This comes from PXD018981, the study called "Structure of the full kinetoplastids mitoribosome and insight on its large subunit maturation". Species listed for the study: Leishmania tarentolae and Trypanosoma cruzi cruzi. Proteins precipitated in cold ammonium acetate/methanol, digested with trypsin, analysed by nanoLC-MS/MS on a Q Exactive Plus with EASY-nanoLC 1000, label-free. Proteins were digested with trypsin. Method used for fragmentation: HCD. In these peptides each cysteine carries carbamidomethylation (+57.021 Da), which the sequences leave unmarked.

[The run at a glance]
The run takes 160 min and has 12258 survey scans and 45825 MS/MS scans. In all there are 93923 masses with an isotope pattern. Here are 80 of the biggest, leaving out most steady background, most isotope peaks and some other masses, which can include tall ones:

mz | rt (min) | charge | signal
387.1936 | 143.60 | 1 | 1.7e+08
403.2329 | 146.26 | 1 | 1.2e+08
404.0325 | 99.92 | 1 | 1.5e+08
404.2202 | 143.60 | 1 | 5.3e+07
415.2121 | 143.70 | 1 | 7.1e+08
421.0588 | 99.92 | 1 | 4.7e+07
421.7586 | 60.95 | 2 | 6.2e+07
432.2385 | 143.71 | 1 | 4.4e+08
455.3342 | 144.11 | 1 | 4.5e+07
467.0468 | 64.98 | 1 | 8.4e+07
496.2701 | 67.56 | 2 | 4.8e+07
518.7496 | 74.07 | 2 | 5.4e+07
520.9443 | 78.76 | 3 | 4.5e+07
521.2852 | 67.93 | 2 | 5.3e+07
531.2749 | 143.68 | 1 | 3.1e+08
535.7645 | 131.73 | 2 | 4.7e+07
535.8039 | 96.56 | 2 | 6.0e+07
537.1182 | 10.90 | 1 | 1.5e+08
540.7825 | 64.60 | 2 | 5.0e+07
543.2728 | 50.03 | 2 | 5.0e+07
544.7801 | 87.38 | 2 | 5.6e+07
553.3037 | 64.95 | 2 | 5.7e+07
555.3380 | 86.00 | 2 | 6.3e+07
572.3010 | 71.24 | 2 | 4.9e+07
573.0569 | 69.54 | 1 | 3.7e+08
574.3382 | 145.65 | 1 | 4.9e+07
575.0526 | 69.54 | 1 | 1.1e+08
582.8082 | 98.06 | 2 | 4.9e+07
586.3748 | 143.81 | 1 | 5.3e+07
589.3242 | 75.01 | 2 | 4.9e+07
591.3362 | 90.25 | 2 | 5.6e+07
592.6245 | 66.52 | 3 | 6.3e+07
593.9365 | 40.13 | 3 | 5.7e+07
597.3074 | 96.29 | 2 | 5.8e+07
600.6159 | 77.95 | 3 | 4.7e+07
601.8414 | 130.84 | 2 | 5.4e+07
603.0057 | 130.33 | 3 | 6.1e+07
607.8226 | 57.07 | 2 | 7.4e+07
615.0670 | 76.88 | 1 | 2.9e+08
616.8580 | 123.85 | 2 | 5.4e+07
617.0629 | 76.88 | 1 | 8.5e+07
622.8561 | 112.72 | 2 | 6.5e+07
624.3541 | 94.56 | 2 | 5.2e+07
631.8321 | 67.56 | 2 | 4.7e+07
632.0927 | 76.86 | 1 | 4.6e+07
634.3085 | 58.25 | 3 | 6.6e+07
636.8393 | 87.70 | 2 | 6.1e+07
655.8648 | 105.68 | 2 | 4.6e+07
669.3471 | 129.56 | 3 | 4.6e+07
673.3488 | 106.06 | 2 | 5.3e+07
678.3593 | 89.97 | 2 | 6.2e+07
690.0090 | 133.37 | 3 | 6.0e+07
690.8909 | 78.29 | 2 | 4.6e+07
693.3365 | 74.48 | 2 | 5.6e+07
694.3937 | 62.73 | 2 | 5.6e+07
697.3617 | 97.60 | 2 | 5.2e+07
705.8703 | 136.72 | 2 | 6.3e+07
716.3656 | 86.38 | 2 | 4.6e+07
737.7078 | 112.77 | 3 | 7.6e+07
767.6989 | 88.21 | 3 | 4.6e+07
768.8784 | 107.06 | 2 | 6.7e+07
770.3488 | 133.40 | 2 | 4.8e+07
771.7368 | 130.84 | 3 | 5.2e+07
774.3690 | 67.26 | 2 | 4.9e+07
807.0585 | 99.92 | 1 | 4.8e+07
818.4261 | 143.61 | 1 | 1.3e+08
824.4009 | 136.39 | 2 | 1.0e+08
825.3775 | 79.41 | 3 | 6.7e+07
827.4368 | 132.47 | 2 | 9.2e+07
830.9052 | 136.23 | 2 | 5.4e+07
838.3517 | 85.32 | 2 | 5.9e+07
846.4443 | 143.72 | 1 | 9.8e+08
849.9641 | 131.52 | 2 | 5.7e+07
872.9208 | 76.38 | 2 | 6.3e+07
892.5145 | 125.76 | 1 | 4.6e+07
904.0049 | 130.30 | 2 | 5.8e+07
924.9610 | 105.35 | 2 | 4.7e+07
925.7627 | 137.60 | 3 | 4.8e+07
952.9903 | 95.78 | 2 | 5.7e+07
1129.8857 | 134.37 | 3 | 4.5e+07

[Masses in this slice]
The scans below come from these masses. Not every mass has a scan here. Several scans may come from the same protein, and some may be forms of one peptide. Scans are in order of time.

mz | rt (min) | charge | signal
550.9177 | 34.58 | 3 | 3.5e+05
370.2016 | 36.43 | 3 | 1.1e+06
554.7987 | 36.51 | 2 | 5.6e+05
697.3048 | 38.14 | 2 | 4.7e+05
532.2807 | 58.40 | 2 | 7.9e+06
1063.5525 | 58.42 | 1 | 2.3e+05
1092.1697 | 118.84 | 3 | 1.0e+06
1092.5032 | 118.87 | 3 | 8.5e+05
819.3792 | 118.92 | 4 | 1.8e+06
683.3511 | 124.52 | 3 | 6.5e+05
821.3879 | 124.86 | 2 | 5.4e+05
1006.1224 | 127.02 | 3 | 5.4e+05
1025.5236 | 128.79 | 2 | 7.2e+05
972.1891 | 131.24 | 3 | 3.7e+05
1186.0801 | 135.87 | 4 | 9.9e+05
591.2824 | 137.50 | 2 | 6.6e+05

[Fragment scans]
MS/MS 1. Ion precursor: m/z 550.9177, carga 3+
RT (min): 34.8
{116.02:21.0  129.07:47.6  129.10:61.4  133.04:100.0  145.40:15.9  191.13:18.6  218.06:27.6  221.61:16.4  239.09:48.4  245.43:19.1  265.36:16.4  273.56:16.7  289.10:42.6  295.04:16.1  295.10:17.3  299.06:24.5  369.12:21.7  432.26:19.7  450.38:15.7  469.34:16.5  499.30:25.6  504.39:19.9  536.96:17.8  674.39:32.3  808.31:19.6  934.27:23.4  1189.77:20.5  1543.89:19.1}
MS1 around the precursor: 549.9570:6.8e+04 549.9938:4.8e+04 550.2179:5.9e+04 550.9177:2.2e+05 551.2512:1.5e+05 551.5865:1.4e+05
Proposed peptides:
* AGCQQDSTELEREK | fairly confident
From: G domain-containing protein (LtaPh_3232400, A0A640KQH9)
Peak identities:
  432.26 y3
  674.39 y5
  129.07 b2
  289.10 b3
  129.10 y1-H2O
  133.04 imm(C(cam))

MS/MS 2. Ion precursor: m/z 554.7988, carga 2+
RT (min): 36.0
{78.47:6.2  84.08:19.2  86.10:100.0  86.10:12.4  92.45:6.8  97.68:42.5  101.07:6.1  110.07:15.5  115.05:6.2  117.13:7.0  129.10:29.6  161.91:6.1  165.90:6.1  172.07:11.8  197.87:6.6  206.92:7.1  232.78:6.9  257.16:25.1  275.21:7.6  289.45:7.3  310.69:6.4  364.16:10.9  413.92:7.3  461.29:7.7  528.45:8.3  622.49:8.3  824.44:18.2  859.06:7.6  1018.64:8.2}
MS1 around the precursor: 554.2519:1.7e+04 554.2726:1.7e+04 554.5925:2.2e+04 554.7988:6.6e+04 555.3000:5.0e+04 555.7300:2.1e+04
Proposed peptides:
* GGGLPEHWKK | confident
From: G domain-containing protein (LtaPh_3232400, A0A640KQH9)
Peak identities:
  275.21 y2
  461.29 y3
  824.44 y6
  115.05 b2
  172.07 b3
  129.10 y1-H2O
  364.16 int PEH
  84.08 imm(K-NH3)
  86.10 imm(L/I)
  110.07 imm(H)

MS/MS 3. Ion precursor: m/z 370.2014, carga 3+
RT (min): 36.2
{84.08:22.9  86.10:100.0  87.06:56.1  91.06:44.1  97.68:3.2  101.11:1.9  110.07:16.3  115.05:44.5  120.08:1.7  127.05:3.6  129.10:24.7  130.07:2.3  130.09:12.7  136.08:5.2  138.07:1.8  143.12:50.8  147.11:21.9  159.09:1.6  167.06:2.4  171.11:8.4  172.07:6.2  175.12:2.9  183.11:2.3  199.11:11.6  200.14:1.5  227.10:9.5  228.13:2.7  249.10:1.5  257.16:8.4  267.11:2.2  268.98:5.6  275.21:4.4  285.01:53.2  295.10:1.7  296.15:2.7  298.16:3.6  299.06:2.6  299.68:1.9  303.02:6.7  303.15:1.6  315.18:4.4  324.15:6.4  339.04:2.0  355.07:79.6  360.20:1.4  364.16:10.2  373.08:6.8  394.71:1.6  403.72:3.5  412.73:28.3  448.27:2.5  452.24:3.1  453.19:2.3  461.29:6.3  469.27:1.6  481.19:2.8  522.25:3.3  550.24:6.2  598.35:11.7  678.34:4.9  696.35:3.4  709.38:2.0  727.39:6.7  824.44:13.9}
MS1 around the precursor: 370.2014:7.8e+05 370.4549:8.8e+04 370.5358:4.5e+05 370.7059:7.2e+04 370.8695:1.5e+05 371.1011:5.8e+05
The same neutral mass as scan 2, at another charge and at about the same time. The peaks in common include that scan's b2, b3, y2, y3 and y6.
Proposed peptides:
* GGGLPEHWKK | confident
From: G domain-containing protein (LtaPh_3232400, A0A640KQH9)
Peak identities:
  147.11 y1
  275.21 y2
  461.29 y3
  598.35 y4
  299.68 y4++
  727.39 y5
  824.44 y6
  412.73 y6++
  469.27 y7++
  115.05 b2
  172.07 b3
  129.10 y1-H2O
  130.09 y1-NH3
  709.38 y5-H2O
  403.72 y6-H2O++
  87.06 a2
  143.12 int GL-CO
  171.11 int GL
  199.11 int PE-CO
  227.10 int PE
  228.13 int GGL
  249.10 int EH-H2O
  267.11 int EH
  296.15 int HW-CO
  315.18 int WK
  324.15 int HW
  364.16 int PEH
  452.24 int HWK
  453.19 int EHW
  550.24 int PEHW
  678.34 int PEHWK
  84.08 imm(K-NH3)
  86.10 imm(L/I)
  101.11 imm(K)
  110.07 imm(H)
  159.09 imm(W)

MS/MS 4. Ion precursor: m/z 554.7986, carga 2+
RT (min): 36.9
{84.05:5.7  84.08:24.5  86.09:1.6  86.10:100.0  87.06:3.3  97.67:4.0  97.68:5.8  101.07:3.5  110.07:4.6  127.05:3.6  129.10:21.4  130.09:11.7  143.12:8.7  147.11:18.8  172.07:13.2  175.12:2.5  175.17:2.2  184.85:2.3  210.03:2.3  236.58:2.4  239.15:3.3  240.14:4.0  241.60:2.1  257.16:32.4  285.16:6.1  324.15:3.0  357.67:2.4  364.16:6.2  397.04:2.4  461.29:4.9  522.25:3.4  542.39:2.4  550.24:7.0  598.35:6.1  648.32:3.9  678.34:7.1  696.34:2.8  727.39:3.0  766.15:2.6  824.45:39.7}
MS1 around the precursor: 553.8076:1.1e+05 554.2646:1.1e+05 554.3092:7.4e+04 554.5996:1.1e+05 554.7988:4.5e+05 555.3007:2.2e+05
The same neutral mass as scan 3, in a different charge state. The peaks in common include that scan's b3, y1, y3, y4, y5 and y6.
Proposed peptides:
* GGGLPEHWKK | confident
From: G domain-containing protein (LtaPh_3232400, A0A640KQH9)
Peak identities:
  147.11 y1
  461.29 y3
  598.35 y4
  727.39 y5
  824.45 y6
  172.07 b3
  285.16 b4
  648.32 b7
  129.10 y1-H2O
  130.09 y1-NH3
  87.06 a2
  257.16 a4
  324.15 int HW
  364.16 int PEH
  550.24 int PEHW
  678.34 int PEHWK
  84.05 imm(E-H2O)
  84.08 imm(K-NH3)
  86.10 imm(L/I)
  110.07 imm(H)

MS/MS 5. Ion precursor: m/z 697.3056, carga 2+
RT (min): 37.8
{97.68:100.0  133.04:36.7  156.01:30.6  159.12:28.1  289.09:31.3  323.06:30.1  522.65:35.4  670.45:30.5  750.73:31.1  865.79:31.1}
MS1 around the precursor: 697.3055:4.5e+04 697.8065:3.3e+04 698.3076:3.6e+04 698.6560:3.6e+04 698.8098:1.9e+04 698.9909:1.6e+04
Proposed peptides:
* AGCQQDSTELER | tentative
From: G domain-containing protein (LtaPh_3232400, A0A640KQH9), if the peptide is right
Peak identities:
  289.09 b3
  133.04 imm(C(cam))

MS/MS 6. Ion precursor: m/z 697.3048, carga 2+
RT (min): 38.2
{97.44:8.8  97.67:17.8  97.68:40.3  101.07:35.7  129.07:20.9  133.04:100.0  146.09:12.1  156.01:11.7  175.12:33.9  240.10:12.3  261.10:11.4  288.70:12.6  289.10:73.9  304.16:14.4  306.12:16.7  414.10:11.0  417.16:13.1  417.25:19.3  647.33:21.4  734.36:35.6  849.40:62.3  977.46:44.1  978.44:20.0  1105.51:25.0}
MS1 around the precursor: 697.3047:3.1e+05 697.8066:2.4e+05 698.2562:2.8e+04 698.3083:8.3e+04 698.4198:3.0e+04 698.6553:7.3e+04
Compared with scan 1, the neutral mass is about 257.14 Da lighter. Shared peaks include that scan's b2 and b3. Shifted by that mass: that scan's y3 to 175.12 (y1 here), y5 to 417.25 (y3 here).
Proposed peptides:
* AGCQQDSTELER | confident
From: G domain-containing protein (LtaPh_3232400, A0A640KQH9)
Peak identities:
  175.12 y1
  304.16 y2
  417.25 y3
  647.33 y5
  734.36 y6
  849.40 y7
  977.46 y8
  1105.51 y9
  129.07 b2
  289.10 b3
  417.16 b4
  101.07 a2
  261.10 a3
  133.04 imm(C(cam))

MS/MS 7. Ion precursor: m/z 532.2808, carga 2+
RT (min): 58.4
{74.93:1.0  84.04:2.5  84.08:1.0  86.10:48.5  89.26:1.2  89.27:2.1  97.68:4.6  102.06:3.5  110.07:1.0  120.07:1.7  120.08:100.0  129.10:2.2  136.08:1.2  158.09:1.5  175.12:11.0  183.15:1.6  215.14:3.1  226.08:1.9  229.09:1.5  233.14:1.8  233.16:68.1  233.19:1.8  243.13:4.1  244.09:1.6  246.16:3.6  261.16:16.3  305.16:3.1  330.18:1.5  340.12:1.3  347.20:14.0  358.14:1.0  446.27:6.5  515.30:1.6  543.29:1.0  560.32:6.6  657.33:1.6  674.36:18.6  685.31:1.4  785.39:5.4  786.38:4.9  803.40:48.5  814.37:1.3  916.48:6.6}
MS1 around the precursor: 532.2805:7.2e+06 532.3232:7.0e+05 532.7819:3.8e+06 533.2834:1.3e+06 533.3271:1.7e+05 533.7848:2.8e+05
Proposed peptides:
* FLENNVTAR | confident
From: G domain-containing protein (LtaPh_3232400, A0A640KQH9)
Peak identities:
  175.12 y1
  246.16 y2
  347.20 y3
  446.27 y4
  560.32 y5
  674.36 y6
  803.40 y7
  916.48 y8
  261.16 b2
  158.09 y1-NH3
  330.18 y3-NH3
  543.29 y5-NH3
  657.33 y6-NH3
  785.39 y7-H2O
  786.38 y7-NH3
  233.16 a2
  215.14 int LE-CO
  226.08 int EN-H2O
  229.09 int NN
  243.13 int LE
  244.09 int EN
  340.12 int ENN-H2O
  358.14 int ENN
  84.04 imm(E-H2O)
  86.10 imm(L/I)
  102.06 imm(E)
  120.08 imm(F)

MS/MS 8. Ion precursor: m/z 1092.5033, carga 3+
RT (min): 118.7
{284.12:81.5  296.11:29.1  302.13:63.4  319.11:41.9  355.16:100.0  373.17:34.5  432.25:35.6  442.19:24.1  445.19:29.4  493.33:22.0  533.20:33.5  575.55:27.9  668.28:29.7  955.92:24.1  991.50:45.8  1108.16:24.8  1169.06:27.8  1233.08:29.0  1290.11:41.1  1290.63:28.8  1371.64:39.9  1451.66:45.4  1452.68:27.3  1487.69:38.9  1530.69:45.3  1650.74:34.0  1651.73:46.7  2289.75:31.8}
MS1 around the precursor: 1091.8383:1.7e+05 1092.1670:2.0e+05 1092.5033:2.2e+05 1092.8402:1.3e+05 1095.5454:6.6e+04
Proposed peptides:
* DVSACYLESVEEIKAGCQ(+0.98)QDSTELEREK at M+1 | tentative
* DVSACYLESVEEIKAGCQQ(+0.98)DSTELEREK at M+1 | tentative
From: G domain-containing protein (LtaPh_3232400, A0A640KQH9)
Peak identities (best match):
  432.25 y3
  991.50 y8
  1651.73 y14
  1169.06 y20++
  1290.11 y22++
  1371.64 y23++
  1451.66 y24++
  1530.69 y26++
  302.13 b3
  373.17 b4
  533.20 b5
  284.12 b3-H2O
  355.16 b4-H2O
  319.11 int SAC
  445.19 int ESVE

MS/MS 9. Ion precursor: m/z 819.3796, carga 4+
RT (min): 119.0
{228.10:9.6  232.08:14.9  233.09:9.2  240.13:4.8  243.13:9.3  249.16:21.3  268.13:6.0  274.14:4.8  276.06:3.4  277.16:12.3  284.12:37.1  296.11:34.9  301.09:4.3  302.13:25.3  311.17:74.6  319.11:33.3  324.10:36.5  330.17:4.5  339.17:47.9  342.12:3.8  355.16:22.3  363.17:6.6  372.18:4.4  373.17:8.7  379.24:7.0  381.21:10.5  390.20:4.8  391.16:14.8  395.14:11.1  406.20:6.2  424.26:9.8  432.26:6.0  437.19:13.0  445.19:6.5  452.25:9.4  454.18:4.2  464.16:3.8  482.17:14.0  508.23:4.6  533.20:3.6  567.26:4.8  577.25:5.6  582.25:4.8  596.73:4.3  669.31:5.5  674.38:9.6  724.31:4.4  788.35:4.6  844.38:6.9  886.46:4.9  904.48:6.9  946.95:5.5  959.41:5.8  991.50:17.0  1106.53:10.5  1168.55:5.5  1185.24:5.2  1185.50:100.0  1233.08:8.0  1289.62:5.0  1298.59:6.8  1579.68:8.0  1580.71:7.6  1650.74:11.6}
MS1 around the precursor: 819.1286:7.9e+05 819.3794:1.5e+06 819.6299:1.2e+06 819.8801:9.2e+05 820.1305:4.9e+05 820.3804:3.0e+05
Proposed peptides:
* DVSACYLESVEEIKAGCQQDSTELEREK at M+1 | confident
From: G domain-containing protein (LtaPh_3232400, A0A640KQH9)
Peak identities:
  432.26 y3
  674.38 y5
  904.48 y7
  991.50 y8
  1106.53 y9
  508.23 y12+++
  1579.68 y13
  1650.74 y14
  1168.55 y20++
  1233.08 y21++
  1289.62 y22++
  302.13 b3
  373.17 b4
  533.20 b5
  1185.50 b21++
  886.46 y7-H2O
  284.12 b3-H2O
  355.16 b4-H2O
  274.14 a3
  301.09 int SAC-H2O
  319.11 int SAC
  330.17 int LES
  395.14 int ACY
  406.20 int YLE
  437.19 int CYL
  445.19 int ESVE
  482.17 int SACY

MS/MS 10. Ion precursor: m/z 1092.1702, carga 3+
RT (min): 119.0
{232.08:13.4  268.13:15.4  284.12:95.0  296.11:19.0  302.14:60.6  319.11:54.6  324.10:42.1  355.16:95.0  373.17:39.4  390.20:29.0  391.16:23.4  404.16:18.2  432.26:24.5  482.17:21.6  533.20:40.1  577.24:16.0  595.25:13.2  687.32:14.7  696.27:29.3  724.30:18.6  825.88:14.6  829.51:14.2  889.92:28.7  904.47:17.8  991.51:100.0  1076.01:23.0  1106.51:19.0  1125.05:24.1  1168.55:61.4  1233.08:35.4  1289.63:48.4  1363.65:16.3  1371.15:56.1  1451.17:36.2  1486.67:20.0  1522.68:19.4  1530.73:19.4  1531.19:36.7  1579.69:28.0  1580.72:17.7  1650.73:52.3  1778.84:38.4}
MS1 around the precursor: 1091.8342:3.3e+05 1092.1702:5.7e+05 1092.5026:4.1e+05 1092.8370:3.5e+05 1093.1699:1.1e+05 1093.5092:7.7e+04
Proposed peptides:
* DVSACYLESVEEIKAGCQQDSTELEREK at M+1 | confident
From: G domain-containing protein (LtaPh_3232400, A0A640KQH9)
Peak identities:
  432.26 y3
  904.47 y7
  991.51 y8
  1106.51 y9
  1522.68 y12
  1579.69 y13
  1650.73 y14
  825.88 y14++
  1778.84 y15
  889.92 y15++
  1125.05 y19++
  1168.55 y20++
  1233.08 y21++
  1289.63 y22++
  1371.15 y23++
  1451.17 y24++
  1486.67 y25++
  302.14 b3
  373.17 b4
  533.20 b5
  696.27 b6
  284.12 b3-H2O
  355.16 b4-H2O
  232.08 int AC
  296.11 int CY-CO
  319.11 int SAC
  324.10 int CY
  482.17 int SACY

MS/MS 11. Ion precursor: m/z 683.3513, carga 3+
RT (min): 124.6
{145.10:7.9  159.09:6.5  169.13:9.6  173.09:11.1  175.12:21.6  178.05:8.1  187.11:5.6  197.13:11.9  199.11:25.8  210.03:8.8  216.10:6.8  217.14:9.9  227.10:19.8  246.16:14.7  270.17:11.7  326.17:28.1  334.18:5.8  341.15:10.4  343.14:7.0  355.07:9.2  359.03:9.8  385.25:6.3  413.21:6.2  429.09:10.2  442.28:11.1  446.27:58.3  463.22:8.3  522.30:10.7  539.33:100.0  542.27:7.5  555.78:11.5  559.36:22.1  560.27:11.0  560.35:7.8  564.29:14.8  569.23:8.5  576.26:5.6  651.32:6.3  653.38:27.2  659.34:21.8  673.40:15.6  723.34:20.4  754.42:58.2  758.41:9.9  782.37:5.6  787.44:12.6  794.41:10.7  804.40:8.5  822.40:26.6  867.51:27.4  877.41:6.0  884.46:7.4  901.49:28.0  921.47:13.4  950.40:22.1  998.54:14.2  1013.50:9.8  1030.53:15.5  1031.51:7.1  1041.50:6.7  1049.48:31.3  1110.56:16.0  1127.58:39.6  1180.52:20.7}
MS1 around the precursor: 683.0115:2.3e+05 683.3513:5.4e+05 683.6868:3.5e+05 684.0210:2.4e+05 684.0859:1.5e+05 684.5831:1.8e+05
Proposed peptides:
* YPVESFVVPENNNISLAR | confident
From: G domain-containing protein (LtaPh_3232400, A0A640KQH9)
Peak identities:
  175.12 y1
  246.16 y2
  446.27 y4
  559.36 y5
  673.40 y6
  787.44 y7
  901.49 y8
  1030.53 y9
  1127.58 y10
  564.29 y10++
  576.26 b5
  723.34 b6
  822.40 b7
  921.47 b8
  884.46 y8-NH3
  1013.50 y9-NH3
  1110.56 y10-NH3
  555.78 y10-NH3++
  804.40 b7-H2O
  794.41 a7
  326.17 int PVE
  334.18 int SFV
  341.15 int PEN
  343.14 int NNN
  413.21 int PVES
  463.22 int VESF
  560.27 int PVESF
  569.23 int PENNN
  659.34 int PVESFV

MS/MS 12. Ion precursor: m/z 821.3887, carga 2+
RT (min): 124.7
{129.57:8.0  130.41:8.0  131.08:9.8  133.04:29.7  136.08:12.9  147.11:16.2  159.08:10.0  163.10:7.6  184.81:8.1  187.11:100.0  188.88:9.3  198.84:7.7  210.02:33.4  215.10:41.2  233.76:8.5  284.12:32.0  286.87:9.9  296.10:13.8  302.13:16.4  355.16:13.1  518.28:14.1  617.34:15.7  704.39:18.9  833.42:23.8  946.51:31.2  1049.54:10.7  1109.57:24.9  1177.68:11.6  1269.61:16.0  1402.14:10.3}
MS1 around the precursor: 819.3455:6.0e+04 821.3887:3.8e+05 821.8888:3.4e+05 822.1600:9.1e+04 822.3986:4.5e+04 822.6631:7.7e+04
Proposed peptides:
* DVSACYLESVEEIK | confident
From: G domain-containing protein (LtaPh_3232400, A0A640KQH9)
Peak identities:
  147.11 y1
  518.28 y4
  617.34 y5
  704.39 y6
  833.42 y7
  946.51 y8
  1109.57 y9
  1269.61 y10
  215.10 b2
  302.13 b3
  284.12 b3-H2O
  355.16 b4-H2O
  187.11 a2
  131.08 int SA-CO
  159.08 int SA
  133.04 imm(C(cam))
  136.08 imm(Y)

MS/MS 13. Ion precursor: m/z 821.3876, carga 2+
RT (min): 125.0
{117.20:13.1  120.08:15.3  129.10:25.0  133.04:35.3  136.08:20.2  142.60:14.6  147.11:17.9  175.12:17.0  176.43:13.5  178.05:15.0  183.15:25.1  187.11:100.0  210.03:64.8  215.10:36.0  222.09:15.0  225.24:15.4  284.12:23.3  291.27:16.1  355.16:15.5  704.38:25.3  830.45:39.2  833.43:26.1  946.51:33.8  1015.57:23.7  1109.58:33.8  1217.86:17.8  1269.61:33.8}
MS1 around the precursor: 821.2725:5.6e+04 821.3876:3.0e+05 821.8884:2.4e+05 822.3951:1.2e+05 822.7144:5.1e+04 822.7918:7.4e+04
The same precursor as scan 12 and at about the same time. Recurring here: scan 12's b2, y1, y6, y8, y9 and y10.
Proposed peptides:
* DVSACYLESVEEIK | confident
From: G domain-containing protein (LtaPh_3232400, A0A640KQH9)
Peak identities:
  147.11 y1
  704.38 y6
  946.51 y8
  1109.58 y9
  1269.61 y10
  215.10 b2
  129.10 y1-H2O
  284.12 b3-H2O
  355.16 b4-H2O
  187.11 a2
  133.04 imm(C(cam))
  136.08 imm(Y)

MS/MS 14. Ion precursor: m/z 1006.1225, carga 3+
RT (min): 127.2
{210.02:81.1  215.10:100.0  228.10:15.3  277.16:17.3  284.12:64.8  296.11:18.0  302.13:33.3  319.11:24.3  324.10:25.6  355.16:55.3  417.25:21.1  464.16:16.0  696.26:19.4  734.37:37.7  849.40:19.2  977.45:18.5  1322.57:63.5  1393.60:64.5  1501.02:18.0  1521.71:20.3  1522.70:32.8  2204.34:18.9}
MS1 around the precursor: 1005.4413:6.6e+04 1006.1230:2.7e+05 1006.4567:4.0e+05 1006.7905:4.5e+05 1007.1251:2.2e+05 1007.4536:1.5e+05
Relative to scan 12, the neutral mass is about 1374.58 Da heavier. Recurring here: that scan's b2 and b3. Moved by the same mass: scan 12's y1 to 1521.71 (y13 here).
Proposed peptides:
* DVSACYLESVEEIKAGCQQDSTELER | fairly confident
From: G domain-containing protein (LtaPh_3232400, A0A640KQH9)
Peak identities:
  417.25 y3
  734.37 y6
  849.40 y7
  977.45 y8
  1322.57 y11
  1393.60 y12
  1521.71 y13
  215.10 b2
  302.13 b3
  696.26 b6
  284.12 b3-H2O
  355.16 b4-H2O
  296.11 int CY-CO
  319.11 int SAC
  324.10 int CY
  1522.70 y13 isotope

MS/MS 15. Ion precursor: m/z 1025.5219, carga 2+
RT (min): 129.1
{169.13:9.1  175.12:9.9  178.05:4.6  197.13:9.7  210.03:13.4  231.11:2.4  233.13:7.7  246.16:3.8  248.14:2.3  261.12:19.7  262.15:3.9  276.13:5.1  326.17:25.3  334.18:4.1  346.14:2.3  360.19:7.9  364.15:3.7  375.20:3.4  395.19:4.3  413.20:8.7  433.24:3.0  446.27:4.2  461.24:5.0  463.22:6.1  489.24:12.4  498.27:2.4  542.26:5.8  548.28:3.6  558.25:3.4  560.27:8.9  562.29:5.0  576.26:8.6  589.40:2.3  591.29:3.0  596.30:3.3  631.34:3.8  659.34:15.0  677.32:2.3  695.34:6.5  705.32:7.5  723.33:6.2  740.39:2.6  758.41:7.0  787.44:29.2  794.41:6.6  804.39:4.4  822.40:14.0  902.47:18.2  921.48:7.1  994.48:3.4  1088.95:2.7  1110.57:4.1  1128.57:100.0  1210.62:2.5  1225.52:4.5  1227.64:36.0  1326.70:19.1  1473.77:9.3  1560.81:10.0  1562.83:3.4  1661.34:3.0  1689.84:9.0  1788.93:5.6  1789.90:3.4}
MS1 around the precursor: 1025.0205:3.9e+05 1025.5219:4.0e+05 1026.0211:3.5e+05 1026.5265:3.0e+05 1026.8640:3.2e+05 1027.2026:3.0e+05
Proposed peptides:
* YPVESFVVPEN(+0.98)NNISLAR at M+1 | fairly confident
From: G domain-containing protein (LtaPh_3232400, A0A640KQH9)
Peak identities:
  175.12 y1
  246.16 y2
  446.27 y4
  787.44 y7
  902.47 y8
  1128.57 y10
  1227.64 y11
  1326.70 y12
  1473.77 y13
  1560.81 y14
  1689.84 y15
  1788.93 y16
  261.12 b2
  360.19 b3
  489.24 b4
  576.26 b5
  723.33 b6
  822.40 b7
  921.48 b8
  1110.57 y10-H2O
  1210.62 y11-NH3
  558.25 b5-H2O
  705.32 b6-H2O
  804.39 b7-H2O
  233.13 a2
  461.24 a4
  548.28 a5
  794.41 a7
  169.13 int PV-CO
  197.13 int PV
  326.17 int PVE
  334.18 int SFV
  346.14 int ESF-H2O
  364.15 int ESF
  413.20 int PVES
  463.22 int VESF
  560.27 int PVESF
  659.34 int PVESFV

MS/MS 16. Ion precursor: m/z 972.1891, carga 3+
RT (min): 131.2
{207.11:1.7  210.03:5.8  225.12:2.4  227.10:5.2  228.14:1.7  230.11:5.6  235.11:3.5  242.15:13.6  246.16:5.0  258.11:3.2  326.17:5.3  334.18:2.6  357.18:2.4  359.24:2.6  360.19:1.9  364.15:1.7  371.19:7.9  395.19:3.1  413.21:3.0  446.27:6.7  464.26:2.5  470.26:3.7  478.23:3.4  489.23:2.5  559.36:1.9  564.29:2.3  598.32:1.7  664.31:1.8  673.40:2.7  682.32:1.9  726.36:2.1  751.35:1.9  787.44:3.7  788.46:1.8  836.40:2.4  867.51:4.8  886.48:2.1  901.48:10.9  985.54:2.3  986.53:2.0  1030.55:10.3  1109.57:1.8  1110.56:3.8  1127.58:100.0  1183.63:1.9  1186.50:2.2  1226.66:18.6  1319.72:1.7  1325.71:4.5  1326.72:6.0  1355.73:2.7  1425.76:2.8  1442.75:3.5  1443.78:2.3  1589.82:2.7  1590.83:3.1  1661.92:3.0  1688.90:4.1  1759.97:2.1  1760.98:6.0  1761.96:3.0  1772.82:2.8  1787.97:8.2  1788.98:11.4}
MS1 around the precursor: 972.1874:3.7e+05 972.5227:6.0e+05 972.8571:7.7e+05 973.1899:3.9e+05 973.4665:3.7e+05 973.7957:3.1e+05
Relative to scan 11, this peptide measures about 866.51 Da heavier. Shared peaks include scan 11's y2, y4, y5, y6, y7, y8, y10 and y10++. Moved by the same mass: that scan's b5 to 1442.75 (b12 here), b6 to 1589.82 (b13 here), b7 to 1688.90 (b14 here), b8 to 1787.97 (b15 here).
Proposed peptides:
* IQEVQLRYPVESFVVPENNNISLAR | confident
From: G domain-containing protein (LtaPh_3232400, A0A640KQH9)
Peak identities:
  246.16 y2
  359.24 y3
  446.27 y4
  559.36 y5
  673.40 y6
  787.44 y7
  901.48 y8
  1127.58 y10
  564.29 y10++
  1226.66 y11
  1325.71 y12
  242.15 b2
  371.19 b3
  470.26 b4
  598.32 b5
  867.51 b7
  1030.55 b8
  1355.73 b11
  1442.75 b12
  1589.82 b13
  1688.90 b14
  1787.97 b15
  1109.57 y10-H2O
  1110.56 y10-NH3
  225.12 b2-NH3
  1425.76 b12-NH3
  1759.97 a15
  207.11 int SF-CO
  227.10 int PE
  228.14 int VQ
  230.11 int QE-CO
  235.11 int SF
  258.11 int QE
  326.17 int PVE
  334.18 int SFV
  357.18 int QEV
  360.19 int YPV
  364.15 int ESF
  413.21 int PVES
  489.23 int YPVE
  682.32 int PENNNI
  1326.72 y12 isotope
  1590.83 b13 isotope
  1788.98 b15 isotope

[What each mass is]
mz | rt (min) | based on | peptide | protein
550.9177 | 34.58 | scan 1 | AGCQQDSTELEREK | G domain-containing protein (A0A640KQH9)
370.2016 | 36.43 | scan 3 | GGGLPEHWKK | G domain-containing protein (A0A640KQH9)
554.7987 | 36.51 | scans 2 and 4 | GGGLPEHWKK | G domain-containing protein (A0A640KQH9)
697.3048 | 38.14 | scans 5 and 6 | AGCQQDSTELER | G domain-containing protein (A0A640KQH9)
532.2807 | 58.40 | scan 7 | FLENNVTAR | G domain-containing protein (A0A640KQH9)
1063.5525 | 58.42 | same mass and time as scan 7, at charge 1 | FLENNVTAR | G domain-containing protein (A0A640KQH9)
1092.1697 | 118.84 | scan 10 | DVSACYLESVEEIKAGCQQDSTELEREK at M+1 | G domain-containing protein (A0A640KQH9)
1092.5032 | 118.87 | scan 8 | DVSACYLESVEEIKAGCQ(+0.98)QDSTELEREK at M+1 (uncertain) | G domain-containing protein (A0A640KQH9)
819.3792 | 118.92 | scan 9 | DVSACYLESVEEIKAGCQQDSTELEREK at M+1 | G domain-containing protein (A0A640KQH9)
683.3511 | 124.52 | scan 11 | YPVESFVVPENNNISLAR | G domain-containing protein (A0A640KQH9)
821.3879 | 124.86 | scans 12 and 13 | DVSACYLESVEEIK | G domain-containing protein (A0A640KQH9)
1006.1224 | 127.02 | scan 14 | DVSACYLESVEEIKAGCQQDSTELER | G domain-containing protein (A0A640KQH9)
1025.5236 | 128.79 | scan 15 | YPVESFVVPEN(+0.98)NNISLAR at M+1 | G domain-containing protein (A0A640KQH9)
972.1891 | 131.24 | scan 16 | IQEVQLRYPVESFVVPENNNISLAR | G domain-containing protein (A0A640KQH9)
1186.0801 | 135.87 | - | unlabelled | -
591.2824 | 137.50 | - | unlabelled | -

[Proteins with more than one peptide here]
- Scans 1, 2, 3, 4, 6, 7, 8, 9, 10, 11, 12, 13, 14, 15 and 16: 9 peptides of G domain-containing protein (LtaPh_3232400, A0A640KQH9). These scans cover residues 337-361, 373-381, 387-414 and 463-472 of its 774 residues. Scan 5 may belong here too.